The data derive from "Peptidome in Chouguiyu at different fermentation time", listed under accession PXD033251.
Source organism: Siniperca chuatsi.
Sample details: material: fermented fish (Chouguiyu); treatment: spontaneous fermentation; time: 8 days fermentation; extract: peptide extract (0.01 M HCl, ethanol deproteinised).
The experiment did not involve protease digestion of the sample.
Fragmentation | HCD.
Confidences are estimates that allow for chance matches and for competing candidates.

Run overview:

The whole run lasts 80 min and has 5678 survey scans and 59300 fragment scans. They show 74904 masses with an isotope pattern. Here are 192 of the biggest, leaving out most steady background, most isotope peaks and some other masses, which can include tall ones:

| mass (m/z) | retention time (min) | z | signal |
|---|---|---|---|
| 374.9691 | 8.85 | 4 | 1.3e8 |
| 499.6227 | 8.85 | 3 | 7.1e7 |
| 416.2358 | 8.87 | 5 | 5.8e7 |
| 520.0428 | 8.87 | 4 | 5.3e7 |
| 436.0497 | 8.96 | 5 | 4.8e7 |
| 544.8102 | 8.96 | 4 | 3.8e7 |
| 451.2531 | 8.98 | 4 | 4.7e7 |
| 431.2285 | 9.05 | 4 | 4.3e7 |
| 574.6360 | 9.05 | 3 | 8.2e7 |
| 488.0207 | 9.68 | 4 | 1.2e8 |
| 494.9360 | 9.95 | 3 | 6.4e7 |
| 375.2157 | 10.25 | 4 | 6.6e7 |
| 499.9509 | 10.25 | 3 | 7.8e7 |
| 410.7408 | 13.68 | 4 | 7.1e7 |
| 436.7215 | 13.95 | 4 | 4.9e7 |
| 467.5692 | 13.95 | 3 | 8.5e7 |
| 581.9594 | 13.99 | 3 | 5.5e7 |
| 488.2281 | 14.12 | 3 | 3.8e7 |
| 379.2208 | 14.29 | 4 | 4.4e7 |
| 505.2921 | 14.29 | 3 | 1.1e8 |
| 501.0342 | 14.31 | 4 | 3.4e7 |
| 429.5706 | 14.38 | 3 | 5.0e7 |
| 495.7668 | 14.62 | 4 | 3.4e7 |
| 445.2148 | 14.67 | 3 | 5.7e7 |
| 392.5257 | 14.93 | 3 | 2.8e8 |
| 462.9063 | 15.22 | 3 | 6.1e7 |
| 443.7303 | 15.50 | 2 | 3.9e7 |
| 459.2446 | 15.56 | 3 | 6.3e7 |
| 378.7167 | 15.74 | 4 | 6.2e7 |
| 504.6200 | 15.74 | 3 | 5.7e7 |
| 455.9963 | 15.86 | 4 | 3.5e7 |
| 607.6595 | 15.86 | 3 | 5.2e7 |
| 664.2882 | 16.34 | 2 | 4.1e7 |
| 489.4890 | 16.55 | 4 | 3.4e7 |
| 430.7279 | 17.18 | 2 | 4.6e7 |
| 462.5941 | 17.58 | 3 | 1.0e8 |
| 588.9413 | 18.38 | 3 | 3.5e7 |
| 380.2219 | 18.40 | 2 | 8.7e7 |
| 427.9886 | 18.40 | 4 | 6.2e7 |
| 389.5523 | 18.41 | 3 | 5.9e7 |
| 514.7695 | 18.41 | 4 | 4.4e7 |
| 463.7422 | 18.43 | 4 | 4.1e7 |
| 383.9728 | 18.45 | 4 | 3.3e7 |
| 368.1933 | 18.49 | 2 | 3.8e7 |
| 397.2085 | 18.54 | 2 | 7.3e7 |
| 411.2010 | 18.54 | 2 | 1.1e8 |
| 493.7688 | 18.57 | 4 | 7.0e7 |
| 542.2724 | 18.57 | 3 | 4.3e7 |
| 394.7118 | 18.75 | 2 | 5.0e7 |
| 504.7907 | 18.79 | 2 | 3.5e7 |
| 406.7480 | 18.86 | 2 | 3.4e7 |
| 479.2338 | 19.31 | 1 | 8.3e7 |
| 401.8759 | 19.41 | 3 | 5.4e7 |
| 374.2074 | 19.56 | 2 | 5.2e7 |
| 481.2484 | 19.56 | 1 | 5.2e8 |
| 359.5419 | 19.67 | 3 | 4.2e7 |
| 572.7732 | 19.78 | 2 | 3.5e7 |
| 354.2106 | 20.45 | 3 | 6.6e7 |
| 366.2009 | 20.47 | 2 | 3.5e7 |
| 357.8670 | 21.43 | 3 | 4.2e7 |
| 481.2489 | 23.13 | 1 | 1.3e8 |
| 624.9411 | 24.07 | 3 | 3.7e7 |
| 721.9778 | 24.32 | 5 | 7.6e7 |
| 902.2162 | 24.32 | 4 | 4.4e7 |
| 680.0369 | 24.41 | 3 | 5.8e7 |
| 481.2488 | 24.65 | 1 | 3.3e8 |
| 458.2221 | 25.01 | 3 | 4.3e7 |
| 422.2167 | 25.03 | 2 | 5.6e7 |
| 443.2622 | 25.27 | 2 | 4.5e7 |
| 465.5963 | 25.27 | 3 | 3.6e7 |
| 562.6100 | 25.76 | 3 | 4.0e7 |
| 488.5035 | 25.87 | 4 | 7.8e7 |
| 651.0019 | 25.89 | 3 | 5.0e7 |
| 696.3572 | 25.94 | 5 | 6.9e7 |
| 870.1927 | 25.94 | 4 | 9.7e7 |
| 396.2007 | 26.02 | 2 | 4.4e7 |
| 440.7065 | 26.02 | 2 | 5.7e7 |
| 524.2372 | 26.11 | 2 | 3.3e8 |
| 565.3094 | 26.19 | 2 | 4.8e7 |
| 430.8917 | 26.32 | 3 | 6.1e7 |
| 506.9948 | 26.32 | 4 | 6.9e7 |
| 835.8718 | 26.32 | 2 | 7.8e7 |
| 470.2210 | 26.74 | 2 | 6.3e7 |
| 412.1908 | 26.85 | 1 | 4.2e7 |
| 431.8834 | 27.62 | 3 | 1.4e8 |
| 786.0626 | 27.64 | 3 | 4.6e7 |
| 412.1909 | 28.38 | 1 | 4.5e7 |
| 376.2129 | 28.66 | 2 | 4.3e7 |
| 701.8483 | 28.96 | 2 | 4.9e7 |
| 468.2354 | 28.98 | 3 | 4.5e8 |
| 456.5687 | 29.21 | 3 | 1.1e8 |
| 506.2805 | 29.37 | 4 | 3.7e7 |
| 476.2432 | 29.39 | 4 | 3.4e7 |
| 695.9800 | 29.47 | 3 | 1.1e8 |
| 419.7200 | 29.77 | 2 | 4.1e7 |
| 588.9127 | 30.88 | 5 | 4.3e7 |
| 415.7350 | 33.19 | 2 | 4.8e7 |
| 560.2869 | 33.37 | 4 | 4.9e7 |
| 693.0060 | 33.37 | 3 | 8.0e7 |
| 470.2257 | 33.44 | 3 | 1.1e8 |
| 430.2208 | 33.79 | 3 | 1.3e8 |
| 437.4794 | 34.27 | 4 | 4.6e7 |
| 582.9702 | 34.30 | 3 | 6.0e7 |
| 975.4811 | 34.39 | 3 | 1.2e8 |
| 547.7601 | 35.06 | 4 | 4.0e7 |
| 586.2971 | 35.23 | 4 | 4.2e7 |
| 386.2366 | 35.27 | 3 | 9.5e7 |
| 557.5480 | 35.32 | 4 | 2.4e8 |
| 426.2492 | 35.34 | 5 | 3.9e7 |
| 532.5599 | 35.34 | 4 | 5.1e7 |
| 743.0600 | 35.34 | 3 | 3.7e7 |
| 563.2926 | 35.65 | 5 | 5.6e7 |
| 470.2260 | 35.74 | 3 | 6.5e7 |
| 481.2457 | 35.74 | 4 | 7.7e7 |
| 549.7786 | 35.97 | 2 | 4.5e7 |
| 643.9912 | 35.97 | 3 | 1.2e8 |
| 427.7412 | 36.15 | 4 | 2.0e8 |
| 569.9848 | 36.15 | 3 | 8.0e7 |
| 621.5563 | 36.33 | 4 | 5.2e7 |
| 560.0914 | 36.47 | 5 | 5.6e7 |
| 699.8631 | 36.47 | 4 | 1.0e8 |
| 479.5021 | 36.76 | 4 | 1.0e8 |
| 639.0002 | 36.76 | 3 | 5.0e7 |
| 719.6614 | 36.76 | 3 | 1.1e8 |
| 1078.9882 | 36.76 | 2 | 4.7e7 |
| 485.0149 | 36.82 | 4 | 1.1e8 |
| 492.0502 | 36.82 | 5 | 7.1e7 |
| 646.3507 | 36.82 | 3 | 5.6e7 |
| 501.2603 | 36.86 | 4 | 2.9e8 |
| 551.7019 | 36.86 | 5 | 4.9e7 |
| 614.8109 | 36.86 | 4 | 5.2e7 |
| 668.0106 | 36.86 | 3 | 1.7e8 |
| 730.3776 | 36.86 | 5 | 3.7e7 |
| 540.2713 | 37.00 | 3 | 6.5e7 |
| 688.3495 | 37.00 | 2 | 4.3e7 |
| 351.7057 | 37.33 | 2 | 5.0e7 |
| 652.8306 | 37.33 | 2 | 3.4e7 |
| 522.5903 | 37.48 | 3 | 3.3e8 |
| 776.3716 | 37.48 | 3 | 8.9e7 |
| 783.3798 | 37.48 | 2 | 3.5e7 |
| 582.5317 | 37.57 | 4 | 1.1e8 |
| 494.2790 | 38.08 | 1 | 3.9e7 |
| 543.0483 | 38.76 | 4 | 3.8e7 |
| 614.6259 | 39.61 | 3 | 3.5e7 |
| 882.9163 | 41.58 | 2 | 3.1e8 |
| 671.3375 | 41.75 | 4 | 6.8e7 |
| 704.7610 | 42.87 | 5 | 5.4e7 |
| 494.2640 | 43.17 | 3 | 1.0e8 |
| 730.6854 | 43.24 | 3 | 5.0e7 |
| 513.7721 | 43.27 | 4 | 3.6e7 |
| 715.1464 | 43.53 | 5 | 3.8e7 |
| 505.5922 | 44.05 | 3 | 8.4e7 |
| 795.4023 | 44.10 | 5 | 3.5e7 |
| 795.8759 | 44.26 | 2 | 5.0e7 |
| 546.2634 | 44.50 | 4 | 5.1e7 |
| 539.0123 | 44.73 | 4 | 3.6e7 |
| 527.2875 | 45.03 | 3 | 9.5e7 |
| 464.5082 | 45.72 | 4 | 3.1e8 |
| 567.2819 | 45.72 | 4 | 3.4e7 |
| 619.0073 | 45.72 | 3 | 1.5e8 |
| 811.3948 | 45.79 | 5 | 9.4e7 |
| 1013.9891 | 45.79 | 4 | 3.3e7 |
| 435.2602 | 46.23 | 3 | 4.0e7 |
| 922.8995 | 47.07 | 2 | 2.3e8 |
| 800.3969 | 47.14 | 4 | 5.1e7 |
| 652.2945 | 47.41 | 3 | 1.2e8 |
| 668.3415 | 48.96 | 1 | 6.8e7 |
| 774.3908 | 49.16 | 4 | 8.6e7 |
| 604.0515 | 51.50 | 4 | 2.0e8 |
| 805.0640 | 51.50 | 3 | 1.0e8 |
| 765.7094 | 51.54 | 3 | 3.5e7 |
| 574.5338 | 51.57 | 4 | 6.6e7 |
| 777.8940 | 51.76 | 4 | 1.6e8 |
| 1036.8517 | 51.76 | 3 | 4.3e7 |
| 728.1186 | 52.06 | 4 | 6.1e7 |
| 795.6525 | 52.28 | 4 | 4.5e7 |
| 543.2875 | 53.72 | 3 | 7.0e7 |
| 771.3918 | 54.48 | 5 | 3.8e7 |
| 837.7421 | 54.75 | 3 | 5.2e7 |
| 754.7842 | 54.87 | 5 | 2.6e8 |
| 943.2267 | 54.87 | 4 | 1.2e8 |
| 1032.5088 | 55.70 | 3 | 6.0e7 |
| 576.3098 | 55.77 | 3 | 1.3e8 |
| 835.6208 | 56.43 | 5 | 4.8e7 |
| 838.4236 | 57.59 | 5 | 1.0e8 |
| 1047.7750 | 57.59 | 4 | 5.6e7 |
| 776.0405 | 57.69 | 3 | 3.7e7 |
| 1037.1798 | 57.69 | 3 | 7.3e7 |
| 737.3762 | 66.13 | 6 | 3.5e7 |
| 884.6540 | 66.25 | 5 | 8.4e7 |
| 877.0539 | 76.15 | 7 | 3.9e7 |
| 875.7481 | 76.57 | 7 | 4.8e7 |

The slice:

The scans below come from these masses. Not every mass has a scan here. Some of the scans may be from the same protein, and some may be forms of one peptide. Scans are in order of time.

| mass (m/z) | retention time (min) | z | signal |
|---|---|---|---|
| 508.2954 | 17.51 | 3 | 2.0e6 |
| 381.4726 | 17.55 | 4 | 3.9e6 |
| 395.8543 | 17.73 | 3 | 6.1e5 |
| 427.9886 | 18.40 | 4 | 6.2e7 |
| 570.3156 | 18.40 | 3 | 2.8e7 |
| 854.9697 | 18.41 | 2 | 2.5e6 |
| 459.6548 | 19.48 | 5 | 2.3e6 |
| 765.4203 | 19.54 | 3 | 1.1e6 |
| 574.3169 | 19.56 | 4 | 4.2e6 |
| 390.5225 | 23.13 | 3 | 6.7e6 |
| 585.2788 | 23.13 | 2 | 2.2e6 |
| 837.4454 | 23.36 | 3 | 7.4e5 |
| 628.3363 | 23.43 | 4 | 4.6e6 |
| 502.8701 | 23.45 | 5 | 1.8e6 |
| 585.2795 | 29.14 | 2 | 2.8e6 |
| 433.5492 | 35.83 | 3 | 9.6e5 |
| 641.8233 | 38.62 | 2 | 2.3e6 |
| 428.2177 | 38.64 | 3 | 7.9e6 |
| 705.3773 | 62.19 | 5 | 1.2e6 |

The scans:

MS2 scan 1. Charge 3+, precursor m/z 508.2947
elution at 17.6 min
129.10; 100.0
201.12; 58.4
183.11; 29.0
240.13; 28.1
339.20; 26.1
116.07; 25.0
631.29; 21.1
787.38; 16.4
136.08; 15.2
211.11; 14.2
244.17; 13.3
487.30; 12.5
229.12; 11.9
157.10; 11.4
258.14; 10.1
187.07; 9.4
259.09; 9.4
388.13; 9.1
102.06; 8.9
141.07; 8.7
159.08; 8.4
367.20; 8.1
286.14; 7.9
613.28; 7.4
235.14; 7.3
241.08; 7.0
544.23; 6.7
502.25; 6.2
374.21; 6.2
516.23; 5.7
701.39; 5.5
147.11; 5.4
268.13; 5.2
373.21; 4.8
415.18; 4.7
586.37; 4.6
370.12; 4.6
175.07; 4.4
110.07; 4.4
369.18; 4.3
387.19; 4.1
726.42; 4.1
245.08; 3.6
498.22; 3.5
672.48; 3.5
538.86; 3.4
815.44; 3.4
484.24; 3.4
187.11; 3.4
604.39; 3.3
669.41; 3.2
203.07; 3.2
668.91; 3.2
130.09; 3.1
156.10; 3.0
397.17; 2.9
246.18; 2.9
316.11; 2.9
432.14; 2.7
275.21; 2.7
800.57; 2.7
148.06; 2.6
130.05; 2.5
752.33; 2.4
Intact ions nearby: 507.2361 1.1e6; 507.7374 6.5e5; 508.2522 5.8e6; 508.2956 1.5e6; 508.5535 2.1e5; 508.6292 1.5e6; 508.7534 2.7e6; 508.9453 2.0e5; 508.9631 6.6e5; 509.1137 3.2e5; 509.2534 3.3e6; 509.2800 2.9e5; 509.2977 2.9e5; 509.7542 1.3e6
Assigned peaks:
y1 +K: 147.11
y2 +K: 275.21
y6: 672.48
y7 +K: 800.57
y9^2+ +YL: 538.86
y10^2+ +M: 604.39
y11^2+ +E: 668.91
y12^2+ +D: 726.42
b2 +AD: 187.07
b3 +E: 316.11
y1-H2O: 129.10
y1-NH3: 130.09
a2: 159.08
immonium E: 102.06
immonium Y: 136.08
y11^2+ 13C: 669.41
Plausible peptides:
* ADEMYLKGKLVKK	90%
From: Fast skeletal muscle myosin heavy chain isoform 3 (G0YU50, Siniperca chuatsi)

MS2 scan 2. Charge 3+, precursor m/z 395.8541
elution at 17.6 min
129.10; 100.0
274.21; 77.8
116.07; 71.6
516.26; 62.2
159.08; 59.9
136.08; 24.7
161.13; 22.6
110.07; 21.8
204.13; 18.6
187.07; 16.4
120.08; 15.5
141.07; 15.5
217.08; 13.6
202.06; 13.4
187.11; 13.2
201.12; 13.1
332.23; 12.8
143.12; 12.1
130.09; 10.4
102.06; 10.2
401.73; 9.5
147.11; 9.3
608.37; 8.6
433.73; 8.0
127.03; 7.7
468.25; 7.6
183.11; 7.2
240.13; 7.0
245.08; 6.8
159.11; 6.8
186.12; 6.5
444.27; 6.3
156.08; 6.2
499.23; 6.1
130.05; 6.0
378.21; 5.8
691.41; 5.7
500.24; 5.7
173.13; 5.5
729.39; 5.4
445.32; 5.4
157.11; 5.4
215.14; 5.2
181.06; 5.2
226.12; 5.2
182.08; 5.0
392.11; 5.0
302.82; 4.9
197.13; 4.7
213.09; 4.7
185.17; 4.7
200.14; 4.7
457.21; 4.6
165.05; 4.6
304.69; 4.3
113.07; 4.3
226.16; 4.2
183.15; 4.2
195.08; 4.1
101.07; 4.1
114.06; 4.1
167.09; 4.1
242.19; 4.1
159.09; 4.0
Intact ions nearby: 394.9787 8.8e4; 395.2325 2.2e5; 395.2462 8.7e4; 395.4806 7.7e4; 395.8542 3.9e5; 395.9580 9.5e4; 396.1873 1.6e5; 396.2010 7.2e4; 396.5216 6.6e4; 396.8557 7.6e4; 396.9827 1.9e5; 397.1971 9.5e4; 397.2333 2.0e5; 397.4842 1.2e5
Assigned peaks:
y1 +K: 147.11
y2 +G: 204.13
y3 +K: 332.23
y4 +L: 445.32
y5 +Y: 608.37
y5^2+: 304.69
y6^2+ +M[Oxidation]: 378.21
y8^2+ +DE: 500.24
b2 +DA: 187.07
y1-H2O: 129.10
y1-NH3: 130.09
y2-H2O: 186.12
y2-NH3: 187.11
y6-CH4SO: 691.41
y7-H2O^2+: 433.73
y8-CH4SO^2+: 468.25
a2: 159.08
int. DEM[Oxidation]: 392.11
immonium E: 102.06
immonium Y: 136.08
Plausible peptides:
* DADEM[Oxidation]YLKGK	99%
From: Fast skeletal muscle myosin heavy chain isoform 3 (G0YU50, Siniperca chuatsi)

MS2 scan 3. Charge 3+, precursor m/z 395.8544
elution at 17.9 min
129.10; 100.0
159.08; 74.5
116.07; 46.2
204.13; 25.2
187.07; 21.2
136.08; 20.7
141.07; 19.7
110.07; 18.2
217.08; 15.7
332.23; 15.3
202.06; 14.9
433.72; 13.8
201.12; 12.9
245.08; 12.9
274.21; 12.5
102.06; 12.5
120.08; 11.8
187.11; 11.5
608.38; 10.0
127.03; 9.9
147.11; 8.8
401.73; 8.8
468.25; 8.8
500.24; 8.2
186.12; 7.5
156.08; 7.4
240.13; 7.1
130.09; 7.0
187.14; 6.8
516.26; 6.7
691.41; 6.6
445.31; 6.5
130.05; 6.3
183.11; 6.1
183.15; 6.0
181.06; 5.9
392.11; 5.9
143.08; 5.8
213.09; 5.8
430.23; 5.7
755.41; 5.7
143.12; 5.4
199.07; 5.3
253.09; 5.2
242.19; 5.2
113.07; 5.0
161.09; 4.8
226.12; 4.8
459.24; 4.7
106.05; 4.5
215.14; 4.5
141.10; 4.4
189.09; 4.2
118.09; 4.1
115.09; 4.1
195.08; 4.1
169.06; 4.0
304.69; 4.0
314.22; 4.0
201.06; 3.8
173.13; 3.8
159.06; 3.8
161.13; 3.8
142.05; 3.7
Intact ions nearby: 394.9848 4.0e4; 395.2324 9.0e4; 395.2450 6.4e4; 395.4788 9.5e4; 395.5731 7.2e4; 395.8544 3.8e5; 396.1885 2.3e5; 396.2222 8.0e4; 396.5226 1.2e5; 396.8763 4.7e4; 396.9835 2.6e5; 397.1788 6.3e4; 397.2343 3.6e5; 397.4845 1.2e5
Same precursor as scan 2 and at about the same time. The peaks in common include scan 2's b2, y1, y2, y3, y4, y5, y5^2+ and y8^2+.
Assigned peaks:
y1 +K: 147.11
y2 +G: 204.13
y3 +K: 332.23
y4 +L: 445.31
y5 +Y: 608.38
y5^2+: 304.69
y6 +M[Oxidation]: 755.41
y8^2+ +DE: 500.24
b2 +DA: 187.07
y1-H2O: 129.10
y1-NH3: 130.09
y2-H2O: 186.12
y2-NH3: 187.11
y3-H2O: 314.22
y6-CH4SO: 691.41
y7-H2O^2+: 433.72
y8-CH4SO^2+: 468.25
b2-H2O: 169.06
a2: 159.08
int. DEM[Oxidation]: 392.11
immonium E: 102.06
immonium Y: 136.08
Plausible peptides:
* DADEM[Oxidation]YLKGK	99%
From: Fast skeletal muscle myosin heavy chain isoform 3 (G0YU50, Siniperca chuatsi)

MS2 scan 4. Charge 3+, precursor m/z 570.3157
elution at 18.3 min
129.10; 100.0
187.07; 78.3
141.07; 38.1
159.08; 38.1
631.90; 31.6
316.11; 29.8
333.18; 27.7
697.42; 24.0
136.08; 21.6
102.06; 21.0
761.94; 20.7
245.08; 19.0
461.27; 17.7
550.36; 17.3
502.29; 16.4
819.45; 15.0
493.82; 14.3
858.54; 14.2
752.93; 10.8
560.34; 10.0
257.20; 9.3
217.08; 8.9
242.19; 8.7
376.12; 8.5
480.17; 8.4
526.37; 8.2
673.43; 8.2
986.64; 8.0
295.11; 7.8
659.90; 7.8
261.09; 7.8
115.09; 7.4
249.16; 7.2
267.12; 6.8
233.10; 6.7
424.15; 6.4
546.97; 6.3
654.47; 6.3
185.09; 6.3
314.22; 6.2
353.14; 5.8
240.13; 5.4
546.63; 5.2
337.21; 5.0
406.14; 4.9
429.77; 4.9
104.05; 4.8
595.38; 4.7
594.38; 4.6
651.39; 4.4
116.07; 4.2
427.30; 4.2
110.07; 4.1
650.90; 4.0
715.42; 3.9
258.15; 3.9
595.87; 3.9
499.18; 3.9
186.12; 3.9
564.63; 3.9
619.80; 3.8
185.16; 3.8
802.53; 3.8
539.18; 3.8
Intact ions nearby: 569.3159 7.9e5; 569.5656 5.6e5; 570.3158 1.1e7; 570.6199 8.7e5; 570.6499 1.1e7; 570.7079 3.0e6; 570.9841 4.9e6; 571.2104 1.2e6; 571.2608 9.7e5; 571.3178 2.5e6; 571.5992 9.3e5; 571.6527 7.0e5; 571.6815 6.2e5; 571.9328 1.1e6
Compared with scan 1, the neutral mass is about 186.06 Da heavier. Shared peaks include scan 1's b2 and b3. Moved by the same mass, divided by the ion's charge: scan 1's y1 to 333.18 (y3 here), y2 to 461.27 (y4 here), y6 to 858.54 (y8 here), y7 to 986.64 (y9 here), y9^2+ to 631.90 (y11^2+ here).
Assigned peaks:
y3 +KEG: 333.18
y4 +K: 461.27
y5 +V: 560.34
y6 +L: 673.43
y6^2+: 337.21
y8 +GK: 858.54
y8^2+: 429.77
y9 +K: 986.64
y9^2+: 493.82
y10^2+ +L: 550.36
y11^2+ +Y: 631.90
y12^2+ +M: 697.42
y13^2+ +E: 761.94
y14^2+ +D: 819.45
y14^3+: 546.63
b2 +AD: 187.07
b3 +E: 316.11
b13^2+: 752.93
a2: 159.08
int. KG: 186.12
int. DE-CO: 217.08
int. EM-CO: 233.10
int. KE-H2O: 240.13
int. LK: 242.19
int. DE: 245.08
int. KK: 257.20
int. KE: 258.15
int. EM: 261.09
int. MY-CO: 267.12
int. MY: 295.11
int. KGK: 314.22
int. DEM: 376.12
int. EMY-H2O: 406.14
int. EMY: 424.15
int. LKGK: 427.30
int. DEMY: 539.18
immonium E: 102.06
immonium M: 104.05
immonium Y: 136.08
y14^3+ 13C: 546.97
Plausible peptides:
* ADEMYLKGKLVKKEG	99%
From: Fast skeletal muscle myosin heavy chain isoform 3 (G0YU50, Siniperca chuatsi)

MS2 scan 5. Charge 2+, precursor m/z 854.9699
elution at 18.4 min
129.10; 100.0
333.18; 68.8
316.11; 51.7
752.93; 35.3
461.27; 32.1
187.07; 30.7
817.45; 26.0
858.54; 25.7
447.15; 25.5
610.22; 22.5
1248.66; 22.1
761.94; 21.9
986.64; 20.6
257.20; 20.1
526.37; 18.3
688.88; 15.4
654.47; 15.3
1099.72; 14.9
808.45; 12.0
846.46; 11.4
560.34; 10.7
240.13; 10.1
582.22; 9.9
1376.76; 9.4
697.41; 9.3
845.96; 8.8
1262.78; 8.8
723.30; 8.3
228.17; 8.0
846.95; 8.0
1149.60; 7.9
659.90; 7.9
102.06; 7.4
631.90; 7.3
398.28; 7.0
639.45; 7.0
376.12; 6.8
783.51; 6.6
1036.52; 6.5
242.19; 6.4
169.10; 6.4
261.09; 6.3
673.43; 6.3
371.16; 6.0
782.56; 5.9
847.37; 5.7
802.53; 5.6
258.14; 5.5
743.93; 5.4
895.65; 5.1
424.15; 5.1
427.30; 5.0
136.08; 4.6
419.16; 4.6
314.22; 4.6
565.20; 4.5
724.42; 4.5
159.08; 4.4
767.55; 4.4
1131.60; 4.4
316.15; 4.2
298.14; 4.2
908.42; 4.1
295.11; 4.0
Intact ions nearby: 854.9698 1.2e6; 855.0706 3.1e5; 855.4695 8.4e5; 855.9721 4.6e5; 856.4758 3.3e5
Same neutral mass as scan 4, in a different charge state and at about the same time. Shared peaks include scan 4's y4, y5, y6, y8, y9, y11^2+, y12^2+ and y13^2+.
Assigned peaks:
y3 +KEG: 333.18
y4 +K: 461.27
y5 +V: 560.34
y6 +L: 673.43
y8 +GK: 858.54
y9 +K: 986.64
y10 +L: 1099.72
y11 +Y: 1262.78
y11^2+: 631.90
y12^2+ +M: 697.41
y13^2+ +E: 761.94
b2 +AD: 187.07
b3 +E: 316.11
b4 +M: 447.15
b5 +Y: 610.22
b6 +L: 723.30
b8 +KG: 908.42
b9 +K: 1036.52
b10 +L: 1149.60
b11 +V: 1248.66
b12 +K: 1376.76
b12^2+: 688.88
b13^2+ +K: 752.93
b14^2+ +E: 817.45
y3-NH3: 316.15
y7-H2O: 783.51
b13-H2O^2+: 743.93
b14-H2O^2+: 808.45
a2: 159.08
a4: 419.16
a5: 582.22
p-H2O^2+: 845.96
p-NH3^2+: 846.46
int. VK: 228.17
int. KE-H2O: 240.13
int. LK: 242.19
int. KK: 257.20
int. KE: 258.14
int. EM: 261.09
int. MY: 295.11
int. KGK: 314.22
int. DEM: 376.12
int. GKLV: 398.28
int. EMY: 424.15
int. LKGK: 427.30
immonium E: 102.06
immonium Y: 136.08
Plausible peptides:
* ADEMYLKGKLVKKEG	99%
From: Fast skeletal muscle myosin heavy chain isoform 3 (G0YU50, Siniperca chuatsi)

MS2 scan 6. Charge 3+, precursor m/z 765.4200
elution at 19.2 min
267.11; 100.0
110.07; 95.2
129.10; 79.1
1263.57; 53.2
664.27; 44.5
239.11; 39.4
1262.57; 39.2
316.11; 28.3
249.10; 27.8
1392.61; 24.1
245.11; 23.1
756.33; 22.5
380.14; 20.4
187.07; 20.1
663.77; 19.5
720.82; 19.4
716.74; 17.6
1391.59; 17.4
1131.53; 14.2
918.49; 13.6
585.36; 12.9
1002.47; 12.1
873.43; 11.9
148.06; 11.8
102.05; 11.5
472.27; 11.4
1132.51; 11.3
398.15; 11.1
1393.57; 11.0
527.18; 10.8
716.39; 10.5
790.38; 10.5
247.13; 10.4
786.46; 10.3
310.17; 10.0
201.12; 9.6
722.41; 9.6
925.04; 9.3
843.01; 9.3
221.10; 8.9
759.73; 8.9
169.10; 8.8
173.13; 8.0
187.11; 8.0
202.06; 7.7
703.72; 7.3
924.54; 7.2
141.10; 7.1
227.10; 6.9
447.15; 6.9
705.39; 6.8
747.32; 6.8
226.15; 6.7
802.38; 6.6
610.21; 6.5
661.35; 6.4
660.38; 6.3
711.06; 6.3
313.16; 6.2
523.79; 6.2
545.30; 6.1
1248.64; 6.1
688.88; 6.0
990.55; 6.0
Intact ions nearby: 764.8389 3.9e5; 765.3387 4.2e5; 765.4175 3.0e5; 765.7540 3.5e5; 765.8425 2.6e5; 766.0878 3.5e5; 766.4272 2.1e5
Relative to scan 4, this peptide measures about 585.31 Da heavier. Shared peaks include scan 4's b2 and b3. Moved by the same mass, divided by the ion's charge: scan 4's y3 to 918.49 (y9 here), y9^2+ to 786.46 (y15^2+ here), y10^2+ to 843.01 (y16^2+ here), y11^2+ to 924.54 (y17^2+ here).
Assigned peaks:
y1 +E: 148.06
y2 +V: 247.13
y7: 661.35
y8 +E: 790.38
y9 +K: 918.49
y10^2+ +K: 523.79
y14^2+: 722.41
y15^2+ +K: 786.46
y16^2+ +L: 843.01
y17^2+ +Y: 924.54
y18^3+ +M: 660.38
b2 +AD: 187.07
b3 +E: 316.11
b4 +M: 447.15
b5 +Y: 610.21
b11: 1248.64
b12^2+ +K: 688.88
p-NH3^3+: 759.73
immonium E: 102.05
y17^2+ 13C: 925.04
Plausible peptides:
* ADEMYLKGKLVKKEGGKATVE	90%
From: Fast skeletal muscle myosin heavy chain isoform 3 (G0YU50, Siniperca chuatsi)
Likely also present: HEMEEAQERADIA/2 at m/z 764.84, with b2 267.11, b3 398.15, b4 527.18, y5 545.30, y8 873.43, y10 1131.53, y12 1391.59

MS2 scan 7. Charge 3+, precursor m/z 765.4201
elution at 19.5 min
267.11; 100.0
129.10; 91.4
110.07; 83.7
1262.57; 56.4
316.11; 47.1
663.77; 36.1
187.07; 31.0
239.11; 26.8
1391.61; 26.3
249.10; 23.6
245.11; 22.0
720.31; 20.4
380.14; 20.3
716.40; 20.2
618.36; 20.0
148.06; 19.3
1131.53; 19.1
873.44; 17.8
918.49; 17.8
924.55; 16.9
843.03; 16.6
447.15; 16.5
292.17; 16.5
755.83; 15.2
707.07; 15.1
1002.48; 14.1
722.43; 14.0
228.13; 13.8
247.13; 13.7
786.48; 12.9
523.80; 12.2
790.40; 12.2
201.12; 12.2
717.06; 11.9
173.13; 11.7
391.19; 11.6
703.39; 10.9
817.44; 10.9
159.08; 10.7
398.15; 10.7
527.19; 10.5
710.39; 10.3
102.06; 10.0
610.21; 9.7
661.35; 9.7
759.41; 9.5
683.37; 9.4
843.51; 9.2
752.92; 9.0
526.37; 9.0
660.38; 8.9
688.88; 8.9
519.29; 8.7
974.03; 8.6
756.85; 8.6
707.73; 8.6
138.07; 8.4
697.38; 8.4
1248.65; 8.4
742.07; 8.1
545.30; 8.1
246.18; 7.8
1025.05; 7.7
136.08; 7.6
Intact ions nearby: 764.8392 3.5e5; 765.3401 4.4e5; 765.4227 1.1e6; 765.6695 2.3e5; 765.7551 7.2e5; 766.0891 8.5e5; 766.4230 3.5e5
Same precursor as scan 6 and at about the same time. Recurring here: scan 6's y1, y2, y7, y8, y9, y10^2+, y17^2+ and y18^3+.
Assigned peaks:
y1 +E: 148.06
y2 +V: 247.13
y7: 661.35
y8 +E: 790.40
y9 +K: 918.49
y10^2+ +K: 523.80
y14^2+: 722.43
y15^2+ +K: 786.48
y16^2+ +L: 843.03
y17^2+ +Y: 924.55
y18^3+ +M: 660.38
y19^3+ +E: 703.39
b2 +AD: 187.07
b3 +E: 316.11
b4 +M: 447.15
b5 +Y: 610.21
b11: 1248.65
b12^2+ +K: 688.88
b13^2+ +K: 752.92
b14^2+ +E: 817.44
b18^2+: 974.03
a2: 159.08
p-H2O^3+: 759.41
immonium E: 102.06
immonium Y: 136.08
Plausible peptides:
* ADEMYLKGKLVKKEGGKATVE	99%
From: Fast skeletal muscle myosin heavy chain isoform 3 (G0YU50, Siniperca chuatsi)
Likely also present: HEMEEAQERADIA/2 at m/z 764.84, with b2 267.11, b3 398.15, b4 527.19, y5 545.30, y8 873.44, y9 1002.48, y10 1131.53, y11 1262.57, y12 1391.61

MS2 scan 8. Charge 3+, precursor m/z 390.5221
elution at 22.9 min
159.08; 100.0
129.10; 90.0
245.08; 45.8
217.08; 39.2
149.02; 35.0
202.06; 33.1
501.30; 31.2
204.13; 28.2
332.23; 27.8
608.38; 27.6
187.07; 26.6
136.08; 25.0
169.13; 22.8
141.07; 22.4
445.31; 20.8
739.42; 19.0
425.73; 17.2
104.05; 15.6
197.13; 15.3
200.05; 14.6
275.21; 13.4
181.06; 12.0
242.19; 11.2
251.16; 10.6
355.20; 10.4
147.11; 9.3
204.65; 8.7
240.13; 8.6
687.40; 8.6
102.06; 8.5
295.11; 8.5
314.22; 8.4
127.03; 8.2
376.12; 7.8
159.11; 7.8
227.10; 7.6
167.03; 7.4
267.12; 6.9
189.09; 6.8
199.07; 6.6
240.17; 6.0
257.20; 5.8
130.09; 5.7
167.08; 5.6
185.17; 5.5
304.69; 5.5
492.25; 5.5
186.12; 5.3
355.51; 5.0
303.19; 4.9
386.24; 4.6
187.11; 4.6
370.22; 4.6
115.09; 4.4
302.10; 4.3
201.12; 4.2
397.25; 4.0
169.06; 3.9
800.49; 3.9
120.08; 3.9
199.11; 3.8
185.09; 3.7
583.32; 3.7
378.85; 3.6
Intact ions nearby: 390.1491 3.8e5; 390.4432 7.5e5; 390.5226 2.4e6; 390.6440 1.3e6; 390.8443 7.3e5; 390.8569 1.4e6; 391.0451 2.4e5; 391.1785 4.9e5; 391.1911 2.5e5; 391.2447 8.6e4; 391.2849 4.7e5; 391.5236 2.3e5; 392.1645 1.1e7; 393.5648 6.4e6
Compared with scan 2, this peptide measures about 16.00 Da lighter. The peaks in common include that scan's b2, y1, y2, y3, y4, y5 and y5^2+. Shifted by that mass, divided by the ion's charge: scan 2's y6^2+ to 370.22, y8^2+ to 492.25.
Assigned peaks:
y1 +K: 147.11
y2 +G: 204.13
y3 +K: 332.23
y4 +L: 445.31
y5 +Y: 608.38
y5^2+: 304.69
y6 +M: 739.42
y6^2+: 370.22
y8^2+ +DE: 492.25
b2 +DA: 187.07
b3 +D: 302.10
y1-H2O: 129.10
y1-NH3: 130.09
y2-H2O: 186.12
y2-NH3: 187.11
y3-H2O: 314.22
y7-H2O^2+: 425.73
b2-H2O: 169.06
a2: 159.08
int. DEM: 376.12
immonium E: 102.06
immonium M: 104.05
immonium Y: 136.08
Plausible peptides:
* DADEMYLKGK	99%
From: Fast skeletal muscle myosin heavy chain isoform 3 (G0YU50, Siniperca chuatsi)

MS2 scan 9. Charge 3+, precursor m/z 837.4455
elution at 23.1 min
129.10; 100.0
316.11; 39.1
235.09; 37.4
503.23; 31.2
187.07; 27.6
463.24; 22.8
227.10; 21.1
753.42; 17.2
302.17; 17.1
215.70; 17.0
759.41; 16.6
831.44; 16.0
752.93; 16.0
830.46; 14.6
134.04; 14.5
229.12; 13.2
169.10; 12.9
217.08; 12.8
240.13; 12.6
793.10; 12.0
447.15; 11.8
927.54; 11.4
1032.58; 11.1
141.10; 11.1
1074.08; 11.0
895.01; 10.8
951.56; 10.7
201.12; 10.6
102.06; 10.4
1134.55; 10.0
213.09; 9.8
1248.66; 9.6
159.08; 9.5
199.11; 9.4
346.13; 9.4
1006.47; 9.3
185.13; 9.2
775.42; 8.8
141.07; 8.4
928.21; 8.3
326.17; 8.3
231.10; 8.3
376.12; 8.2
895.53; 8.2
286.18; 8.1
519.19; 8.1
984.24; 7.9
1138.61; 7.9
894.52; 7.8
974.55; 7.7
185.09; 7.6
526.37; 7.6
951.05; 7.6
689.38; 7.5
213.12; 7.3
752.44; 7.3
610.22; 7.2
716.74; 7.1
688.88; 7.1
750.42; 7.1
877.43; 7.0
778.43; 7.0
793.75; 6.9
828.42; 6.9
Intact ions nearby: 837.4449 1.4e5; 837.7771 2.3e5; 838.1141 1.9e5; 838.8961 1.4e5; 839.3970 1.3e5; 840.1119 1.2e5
Relative to scan 7, this peptide measures about 216.08 Da heavier. Shared peaks include scan 7's b2, b3, b4, b5, b11, b12^2+ and b13^2+. Moved by the same mass, divided by the ion's charge: that scan's y7 to 877.43 (y9 here), y8 to 1006.47 (y10 here), y9 to 1134.55 (y11 here), y14^2+ to 830.46 (y16^2+ here), y15^2+ to 894.52 (y17^2+ here).
Assigned peaks:
y1 +D: 134.04
y2 +T: 235.09
y9: 877.43
y10 +E: 1006.47
y11 +K: 1134.55
y16^2+: 830.46
y17^2+ +K: 894.52
y18^2+ +L: 951.05
y19^2+ +Y: 1032.58
y21^3+ +EM: 775.42
b2 +AD: 187.07
b3 +E: 316.11
b4 +M: 447.15
b5 +Y: 610.22
b11: 1248.66
b12^2+ +K: 688.88
b13^2+ +K: 752.93
b20^2+: 1074.08
b21^2+ +E: 1138.61
y2-H2O: 217.08
y3-H2O: 346.13
a2: 159.08
p-H2O^3+: 831.44
int. DEM: 376.12
immonium E: 102.06
b12^2+ 13C: 689.38
y18^2+ 13C: 951.56
Plausible peptides:
* ADEMYLKGKLVKKEGGKATVETD	99%
From: Fast skeletal muscle myosin heavy chain isoform 3 (G0YU50, Siniperca chuatsi)

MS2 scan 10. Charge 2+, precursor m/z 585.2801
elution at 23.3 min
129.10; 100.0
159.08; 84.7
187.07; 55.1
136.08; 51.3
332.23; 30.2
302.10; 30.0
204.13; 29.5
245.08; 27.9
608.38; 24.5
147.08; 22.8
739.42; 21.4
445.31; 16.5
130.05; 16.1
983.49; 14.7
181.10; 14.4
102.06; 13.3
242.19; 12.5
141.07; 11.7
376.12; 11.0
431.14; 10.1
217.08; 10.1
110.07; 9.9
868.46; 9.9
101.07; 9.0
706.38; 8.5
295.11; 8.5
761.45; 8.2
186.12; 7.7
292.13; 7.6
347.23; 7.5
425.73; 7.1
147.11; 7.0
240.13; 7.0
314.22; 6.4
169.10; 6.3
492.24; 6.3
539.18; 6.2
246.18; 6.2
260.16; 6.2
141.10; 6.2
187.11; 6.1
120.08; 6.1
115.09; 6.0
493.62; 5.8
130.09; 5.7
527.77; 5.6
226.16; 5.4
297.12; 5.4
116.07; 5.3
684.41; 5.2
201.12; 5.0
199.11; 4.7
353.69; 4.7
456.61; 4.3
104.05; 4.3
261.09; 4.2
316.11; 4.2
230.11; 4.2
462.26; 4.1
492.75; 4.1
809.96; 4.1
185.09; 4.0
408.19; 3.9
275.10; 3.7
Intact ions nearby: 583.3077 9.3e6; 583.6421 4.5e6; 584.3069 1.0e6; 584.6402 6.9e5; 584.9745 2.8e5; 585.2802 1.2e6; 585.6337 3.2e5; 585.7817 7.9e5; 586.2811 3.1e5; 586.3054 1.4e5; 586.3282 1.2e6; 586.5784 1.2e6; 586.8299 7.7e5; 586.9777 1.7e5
Same neutral mass as scan 8, in a different charge state and at about the same time. Shared peaks include that scan's b3, y1, y2, y3, y4, y5, y6 and y8^2+.
Assigned peaks:
y1 +K: 147.11
y2 +G: 204.13
y3 +K: 332.23
y4 +L: 445.31
y5 +Y: 608.38
y6 +M: 739.42
y7 +E: 868.46
y8 +D: 983.49
y8^2+: 492.24
y9^2+ +A: 527.77
b2 +DA: 187.07
b3 +D: 302.10
b4 +E: 431.14
y1-H2O: 129.10
y1-NH3: 130.09
y2-H2O: 186.12
y2-NH3: 187.11
y3-H2O: 314.22
y7-H2O^2+: 425.73
a2: 159.08
int. DE-CO: 217.08
int. LK: 242.19
int. DE: 245.08
int. EM: 261.09
int. MY: 295.11
int. ADE: 316.11
int. DEM: 376.12
int. DEMY: 539.18
immonium E: 102.06
immonium M: 104.05
immonium Y: 136.08
Plausible peptides:
* DADEMYLKGK	99%
From: Fast skeletal muscle myosin heavy chain isoform 3 (G0YU50, Siniperca chuatsi)

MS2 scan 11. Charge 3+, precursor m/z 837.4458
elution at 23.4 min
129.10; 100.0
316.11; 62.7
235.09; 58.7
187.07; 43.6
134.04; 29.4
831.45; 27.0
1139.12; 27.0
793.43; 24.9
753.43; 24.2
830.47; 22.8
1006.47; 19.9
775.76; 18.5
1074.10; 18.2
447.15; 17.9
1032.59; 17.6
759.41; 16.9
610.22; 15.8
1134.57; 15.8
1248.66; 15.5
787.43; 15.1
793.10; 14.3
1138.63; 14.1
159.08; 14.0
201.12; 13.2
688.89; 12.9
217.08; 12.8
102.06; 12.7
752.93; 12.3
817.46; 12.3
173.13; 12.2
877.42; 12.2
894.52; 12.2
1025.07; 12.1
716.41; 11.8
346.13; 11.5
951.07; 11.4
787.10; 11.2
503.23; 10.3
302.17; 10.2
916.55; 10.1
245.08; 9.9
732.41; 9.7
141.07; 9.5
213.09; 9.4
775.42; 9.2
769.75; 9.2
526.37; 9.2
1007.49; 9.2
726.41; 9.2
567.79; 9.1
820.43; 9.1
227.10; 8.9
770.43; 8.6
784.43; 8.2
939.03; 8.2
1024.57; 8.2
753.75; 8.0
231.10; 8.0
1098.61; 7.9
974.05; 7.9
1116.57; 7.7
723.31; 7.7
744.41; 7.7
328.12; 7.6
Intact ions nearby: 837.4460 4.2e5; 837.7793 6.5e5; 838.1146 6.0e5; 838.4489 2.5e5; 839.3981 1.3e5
Same precursor as scan 9 and at about the same time. The peaks in common include scan 9's y9, y10, y11, y16^2+, y17^2+, y18^2+, y19^2+ and y21^3+.
Assigned peaks:
y1 +D: 134.04
y2 +T: 235.09
y9: 877.42
y10 +E: 1006.47
y11 +K: 1134.57
y11^2+: 567.79
y16^2+: 830.47
y17^2+ +K: 894.52
y18^2+ +L: 951.07
y19^2+ +Y: 1032.59
y20^3+ +M: 732.41
y21^3+ +E: 775.42
b2 +AD: 187.07
b3 +E: 316.11
b4 +M: 447.15
b5 +Y: 610.22
b6 +L: 723.31
b11: 1248.66
b12^2+ +K: 688.89
b13^2+ +K: 752.93
b14^2+ +E: 817.46
b18^2+: 974.05
b19^2+ +T: 1024.57
b20^2+ +V: 1074.10
b21^2+ +E: 1138.63
y2-H2O: 217.08
y3-H2O: 346.13
y11-H2O: 1116.57
y15-NH3^2+: 793.43
b13-NH3^2+: 744.41
a2: 159.08
p-H2O^3+: 831.45
int. TV-CO: 173.13
int. TV: 201.12
int. ET-H2O: 213.09
int. ET: 231.10
int. DE: 245.08
immonium E: 102.06
y21^3+ 13C: 775.76
b19^2+ 13C: 1025.07
b21^2+ 13C: 1139.12
Plausible peptides:
* ADEMYLKGKLVKKEGGKATVETD	99%
From: Fast skeletal muscle myosin heavy chain isoform 3 (G0YU50, Siniperca chuatsi)

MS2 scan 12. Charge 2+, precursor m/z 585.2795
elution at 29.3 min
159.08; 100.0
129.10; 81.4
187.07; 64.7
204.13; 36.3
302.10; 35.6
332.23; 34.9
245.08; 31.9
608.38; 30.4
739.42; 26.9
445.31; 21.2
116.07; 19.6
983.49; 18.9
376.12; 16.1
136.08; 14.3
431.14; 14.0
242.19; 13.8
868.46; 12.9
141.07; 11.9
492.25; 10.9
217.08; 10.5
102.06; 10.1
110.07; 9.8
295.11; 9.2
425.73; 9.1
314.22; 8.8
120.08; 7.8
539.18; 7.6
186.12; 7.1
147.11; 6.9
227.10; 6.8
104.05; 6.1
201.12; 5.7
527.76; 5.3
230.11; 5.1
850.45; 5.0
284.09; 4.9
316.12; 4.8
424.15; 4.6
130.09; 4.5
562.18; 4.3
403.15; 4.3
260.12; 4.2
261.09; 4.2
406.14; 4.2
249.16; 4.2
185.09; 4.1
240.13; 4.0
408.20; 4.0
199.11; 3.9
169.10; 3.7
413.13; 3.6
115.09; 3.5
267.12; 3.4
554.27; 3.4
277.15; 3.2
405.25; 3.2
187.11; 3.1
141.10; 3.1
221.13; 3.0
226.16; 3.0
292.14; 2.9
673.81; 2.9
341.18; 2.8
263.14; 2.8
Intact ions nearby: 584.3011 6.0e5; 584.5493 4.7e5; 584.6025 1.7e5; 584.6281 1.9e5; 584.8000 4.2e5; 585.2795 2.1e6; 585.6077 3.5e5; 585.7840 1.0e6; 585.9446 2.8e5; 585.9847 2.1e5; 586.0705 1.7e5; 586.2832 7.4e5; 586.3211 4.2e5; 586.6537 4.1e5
The same neutral mass as scan 8, in a different charge state, but 6 min later. Shared peaks include scan 8's b3, y1, y2, y3, y4, y5, y6 and y8^2+.
Assigned peaks:
y1 +K: 147.11
y2 +G: 204.13
y3 +K: 332.23
y4 +L: 445.31
y5 +Y: 608.38
y6 +M: 739.42
y7 +E: 868.46
y8 +D: 983.49
y8^2+: 492.25
y9^2+ +A: 527.76
b2 +DA: 187.07
b3 +D: 302.10
b4 +E: 431.14
b5 +M: 562.18
y1-H2O: 129.10
y1-NH3: 130.09
y2-H2O: 186.12
y2-NH3: 187.11
y3-H2O: 314.22
y7-H2O: 850.45
y7-H2O^2+: 425.73
b3-H2O: 284.09
b4-H2O: 413.13
a2: 159.08
a4: 403.15
int. DE-CO: 217.08
int. LK: 242.19
int. DE: 245.08
int. YL-CO: 249.16
int. EM: 261.09
int. MY-CO: 267.12
int. YL: 277.15
int. MY: 295.11
int. ADE: 316.12
int. DEM: 376.12
int. YLK: 405.25
int. MYL: 408.20
int. EMY: 424.15
int. DEMY: 539.18
immonium E: 102.06
immonium M: 104.05
immonium Y: 136.08
Plausible peptides:
* DADEMYLKGK	99%
From: Fast skeletal muscle myosin heavy chain isoform 3 (G0YU50, Siniperca chuatsi)

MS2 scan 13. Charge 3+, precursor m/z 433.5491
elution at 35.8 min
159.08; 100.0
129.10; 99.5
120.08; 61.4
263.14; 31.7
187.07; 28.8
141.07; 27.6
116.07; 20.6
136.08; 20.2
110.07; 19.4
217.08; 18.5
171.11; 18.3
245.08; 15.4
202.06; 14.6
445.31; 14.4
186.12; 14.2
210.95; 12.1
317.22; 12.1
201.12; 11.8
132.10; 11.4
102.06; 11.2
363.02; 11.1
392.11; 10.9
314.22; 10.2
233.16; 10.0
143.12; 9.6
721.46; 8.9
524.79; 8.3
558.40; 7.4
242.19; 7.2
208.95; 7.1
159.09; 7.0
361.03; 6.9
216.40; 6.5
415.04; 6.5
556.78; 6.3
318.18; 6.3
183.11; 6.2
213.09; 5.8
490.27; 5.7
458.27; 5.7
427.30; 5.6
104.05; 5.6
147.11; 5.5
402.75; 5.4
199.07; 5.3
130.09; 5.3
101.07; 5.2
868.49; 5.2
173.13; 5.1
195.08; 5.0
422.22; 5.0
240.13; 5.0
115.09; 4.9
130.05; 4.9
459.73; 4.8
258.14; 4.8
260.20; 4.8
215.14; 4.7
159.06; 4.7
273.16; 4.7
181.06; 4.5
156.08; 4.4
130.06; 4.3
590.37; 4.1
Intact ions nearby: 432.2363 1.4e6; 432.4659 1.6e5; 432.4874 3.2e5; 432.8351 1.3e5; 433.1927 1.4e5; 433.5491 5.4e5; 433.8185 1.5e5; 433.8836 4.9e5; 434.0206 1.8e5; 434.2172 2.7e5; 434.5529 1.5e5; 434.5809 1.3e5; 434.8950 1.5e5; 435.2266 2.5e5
Relative to scan 3, this peptide measures about 113.08 Da heavier. Recurring here: that scan's b2. Shifted by that mass: scan 3's y1 to 260.20 (y2 here), y2 to 317.22 (y3 here), y3 to 445.31 (y4 here), y4 to 558.40 (y5 here), y5 to 721.46 (y6 here).
Assigned peaks:
y1 +L: 132.10
y2 +K: 260.20
y3 +G: 317.22
y4 +K: 445.31
y5 +L: 558.40
y6 +Y: 721.46
y7 +M[Oxidation]: 868.49
y9^2+ +DE: 556.78
b2 +DA: 187.07
y2-H2O: 242.19
y4-H2O: 427.30
y8-H2O^2+: 490.27
y9-CH4SO^2+: 524.79
a2: 159.08
int. KGK: 314.22
int. DEM[Oxidation]: 392.11
immonium E: 102.06
immonium M: 104.05
immonium Y: 136.08
Plausible peptides:
* DADEM[Oxidation]YLKGKL	99%
From: Fast skeletal muscle myosin heavy chain isoform 3 (G0YU50, Siniperca chuatsi)

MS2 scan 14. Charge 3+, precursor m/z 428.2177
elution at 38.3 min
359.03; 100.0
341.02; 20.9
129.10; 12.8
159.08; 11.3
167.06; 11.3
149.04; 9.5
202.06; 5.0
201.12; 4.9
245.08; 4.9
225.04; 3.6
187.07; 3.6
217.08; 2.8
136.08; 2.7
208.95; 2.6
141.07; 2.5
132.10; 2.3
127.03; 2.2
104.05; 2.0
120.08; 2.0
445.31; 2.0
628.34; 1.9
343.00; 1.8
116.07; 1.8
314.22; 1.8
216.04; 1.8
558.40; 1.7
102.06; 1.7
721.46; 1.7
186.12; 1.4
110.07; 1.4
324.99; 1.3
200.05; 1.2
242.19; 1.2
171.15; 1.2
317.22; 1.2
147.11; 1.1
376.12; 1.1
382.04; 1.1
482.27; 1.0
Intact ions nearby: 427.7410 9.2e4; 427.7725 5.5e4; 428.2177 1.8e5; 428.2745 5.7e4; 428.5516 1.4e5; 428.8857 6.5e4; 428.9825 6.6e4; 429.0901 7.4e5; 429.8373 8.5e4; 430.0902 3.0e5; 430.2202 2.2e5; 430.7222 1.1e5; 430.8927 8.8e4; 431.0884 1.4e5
Compared with scan 13, this peptide measures about 15.99 Da lighter. Shared peaks include scan 13's b2, y1, y3, y4, y5 and y6.
Assigned peaks:
y1 +L: 132.10
y3 +GK: 317.22
y4 +K: 445.31
y5 +L: 558.40
y6 +Y: 721.46
b2 +DA: 187.07
y2-H2O: 242.19
y8-H2O^2+: 482.27
a2: 159.08
immonium E: 102.06
immonium M: 104.05
immonium Y: 136.08
Plausible peptides:
* DADEMYLKGKL	90%
From: Fast skeletal muscle myosin heavy chain isoform 3 (G0YU50, Siniperca chuatsi)

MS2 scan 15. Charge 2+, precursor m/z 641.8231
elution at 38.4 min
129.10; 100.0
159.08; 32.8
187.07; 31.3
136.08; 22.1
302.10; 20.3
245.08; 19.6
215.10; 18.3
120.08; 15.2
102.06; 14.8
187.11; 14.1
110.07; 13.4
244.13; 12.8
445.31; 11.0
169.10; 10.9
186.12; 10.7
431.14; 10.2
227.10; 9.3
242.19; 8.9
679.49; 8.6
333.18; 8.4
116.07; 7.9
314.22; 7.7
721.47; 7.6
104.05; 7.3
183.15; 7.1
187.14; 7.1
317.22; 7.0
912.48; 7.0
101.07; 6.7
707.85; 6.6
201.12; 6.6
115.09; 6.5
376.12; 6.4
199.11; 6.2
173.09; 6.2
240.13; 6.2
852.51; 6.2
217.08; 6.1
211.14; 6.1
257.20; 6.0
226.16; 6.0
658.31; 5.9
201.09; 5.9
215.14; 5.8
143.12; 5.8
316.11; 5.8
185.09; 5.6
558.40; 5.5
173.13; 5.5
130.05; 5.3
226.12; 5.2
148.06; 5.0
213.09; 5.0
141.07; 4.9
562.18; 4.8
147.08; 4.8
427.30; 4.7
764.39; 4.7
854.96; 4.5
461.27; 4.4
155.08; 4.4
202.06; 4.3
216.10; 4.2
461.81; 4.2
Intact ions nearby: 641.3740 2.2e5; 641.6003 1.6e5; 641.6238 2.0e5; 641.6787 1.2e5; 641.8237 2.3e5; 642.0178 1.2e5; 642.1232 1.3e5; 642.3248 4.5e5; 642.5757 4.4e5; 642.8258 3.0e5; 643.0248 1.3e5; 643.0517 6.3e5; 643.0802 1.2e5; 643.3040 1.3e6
Same neutral mass as scan 14, in a different charge state and at about the same time. Shared peaks include scan 14's b2, y3, y4, y5 and y6.
Assigned peaks:
y3 +GKL: 317.22
y4 +K: 445.31
y5 +L: 558.40
y6 +Y: 721.47
b2 +DA: 187.07
b3 +D: 302.10
b4 +E: 431.14
b5 +M: 562.18
y2-H2O: 242.19
y4-H2O: 427.30
a2: 159.08
int. KGK: 314.22
int. ADE: 316.11
int. DEM: 376.12
immonium E: 102.06
immonium M: 104.05
immonium Y: 136.08
Plausible peptides:
* DADEMYLKGKL	99%
From: Fast skeletal muscle myosin heavy chain isoform 3 (G0YU50, Siniperca chuatsi)

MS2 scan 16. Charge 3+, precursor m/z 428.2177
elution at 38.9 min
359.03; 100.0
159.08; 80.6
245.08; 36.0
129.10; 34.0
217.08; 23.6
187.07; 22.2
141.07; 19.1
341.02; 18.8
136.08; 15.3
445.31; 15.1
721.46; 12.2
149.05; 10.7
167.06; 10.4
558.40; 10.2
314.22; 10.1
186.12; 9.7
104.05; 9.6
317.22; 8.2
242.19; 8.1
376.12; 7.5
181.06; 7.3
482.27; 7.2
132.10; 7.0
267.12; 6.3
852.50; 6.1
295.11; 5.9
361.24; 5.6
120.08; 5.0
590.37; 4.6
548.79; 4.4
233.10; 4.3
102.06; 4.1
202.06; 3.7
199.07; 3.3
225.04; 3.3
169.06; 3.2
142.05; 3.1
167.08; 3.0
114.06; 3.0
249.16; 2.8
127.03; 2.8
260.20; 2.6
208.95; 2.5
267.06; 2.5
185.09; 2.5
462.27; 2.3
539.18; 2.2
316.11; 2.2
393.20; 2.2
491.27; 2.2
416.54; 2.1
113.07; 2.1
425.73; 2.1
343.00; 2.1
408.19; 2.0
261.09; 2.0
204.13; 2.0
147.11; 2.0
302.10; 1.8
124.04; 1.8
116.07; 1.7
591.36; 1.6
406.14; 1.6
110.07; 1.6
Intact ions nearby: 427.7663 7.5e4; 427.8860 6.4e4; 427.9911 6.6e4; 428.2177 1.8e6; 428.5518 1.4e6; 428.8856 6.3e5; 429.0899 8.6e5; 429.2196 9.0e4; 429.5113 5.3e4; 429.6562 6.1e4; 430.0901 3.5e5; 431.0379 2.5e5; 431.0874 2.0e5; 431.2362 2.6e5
Same precursor as scan 14. Shared peaks include scan 14's b2, y1, y3, y4, y5 and y6.
Assigned peaks:
y1 +L: 132.10
y2 +K: 260.20
y3 +G: 317.22
y4 +K: 445.31
y5 +L: 558.40
y6 +Y: 721.46
y6^2+: 361.24
y7 +M: 852.50
y8^2+ +E: 491.27
y9^2+ +D: 548.79
b2 +DA: 187.07
b3 +D: 302.10
y2-H2O: 242.19
y8-H2O^2+: 482.27
b2-H2O: 169.06
a2: 159.08
int. KGK: 314.22
int. ADE: 316.11
int. DEM: 376.12
int. MYL: 408.19
int. YLKG: 462.27
int. DEMY: 539.18
immonium E: 102.06
immonium M: 104.05
immonium Y: 136.08
Plausible peptides:
* DADEMYLKGKL	99%
From: Fast skeletal muscle myosin heavy chain isoform 3 (G0YU50, Siniperca chuatsi)

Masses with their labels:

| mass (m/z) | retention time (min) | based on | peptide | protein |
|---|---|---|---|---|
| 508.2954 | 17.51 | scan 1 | ADEMYLKGKLVKK | Fast skeletal muscle myosin heavy chain isoform 3 (G0YU50) |
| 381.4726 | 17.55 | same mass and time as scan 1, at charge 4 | ADEMYLKGKLVKK | Fast skeletal muscle myosin heavy chain isoform 3 (G0YU50) |
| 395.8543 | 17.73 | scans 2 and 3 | DADEM[Oxidation]YLKGK | Fast skeletal muscle myosin heavy chain isoform 3 (G0YU50) |
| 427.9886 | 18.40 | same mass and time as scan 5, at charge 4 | ADEMYLKGKLVKKEG | Fast skeletal muscle myosin heavy chain isoform 3 (G0YU50) |
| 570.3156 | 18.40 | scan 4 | ADEMYLKGKLVKKEG | Fast skeletal muscle myosin heavy chain isoform 3 (G0YU50) |
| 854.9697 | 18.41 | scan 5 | ADEMYLKGKLVKKEG | Fast skeletal muscle myosin heavy chain isoform 3 (G0YU50) |
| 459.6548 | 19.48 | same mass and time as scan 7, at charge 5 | ADEMYLKGKLVKKEGGKATVE | Fast skeletal muscle myosin heavy chain isoform 3 (G0YU50) |
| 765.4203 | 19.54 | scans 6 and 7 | ADEMYLKGKLVKKEGGKATVE | Fast skeletal muscle myosin heavy chain isoform 3 (G0YU50) |
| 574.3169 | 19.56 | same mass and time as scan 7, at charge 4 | ADEMYLKGKLVKKEGGKATVE | Fast skeletal muscle myosin heavy chain isoform 3 (G0YU50) |
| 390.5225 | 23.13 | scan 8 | DADEMYLKGK | Fast skeletal muscle myosin heavy chain isoform 3 (G0YU50) |
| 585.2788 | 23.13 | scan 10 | DADEMYLKGK | Fast skeletal muscle myosin heavy chain isoform 3 (G0YU50) |
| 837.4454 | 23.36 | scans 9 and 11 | ADEMYLKGKLVKKEGGKATVETD | Fast skeletal muscle myosin heavy chain isoform 3 (G0YU50) |
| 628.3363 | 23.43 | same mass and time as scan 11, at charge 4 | ADEMYLKGKLVKKEGGKATVETD | Fast skeletal muscle myosin heavy chain isoform 3 (G0YU50) |
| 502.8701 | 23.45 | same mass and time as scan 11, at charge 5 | ADEMYLKGKLVKKEGGKATVETD | Fast skeletal muscle myosin heavy chain isoform 3 (G0YU50) |
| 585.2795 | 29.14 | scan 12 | DADEMYLKGK | Fast skeletal muscle myosin heavy chain isoform 3 (G0YU50) |
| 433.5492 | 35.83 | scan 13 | DADEM[Oxidation]YLKGKL | Fast skeletal muscle myosin heavy chain isoform 3 (G0YU50) |
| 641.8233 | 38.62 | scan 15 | DADEMYLKGKL | Fast skeletal muscle myosin heavy chain isoform 3 (G0YU50) |
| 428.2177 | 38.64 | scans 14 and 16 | DADEMYLKGKL | Fast skeletal muscle myosin heavy chain isoform 3 (G0YU50) |
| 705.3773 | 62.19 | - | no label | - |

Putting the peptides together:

- Scans 1, 2, 3, 4, 5, 6, 7, 8, 9, 10, 11, 12, 13, 14, 15 and 16: 6 peptides of Fast skeletal muscle myosin heavy chain isoform 3 (G0YU50, Siniperca chuatsi). These scans cover residues 42-65 of its 1937 residues.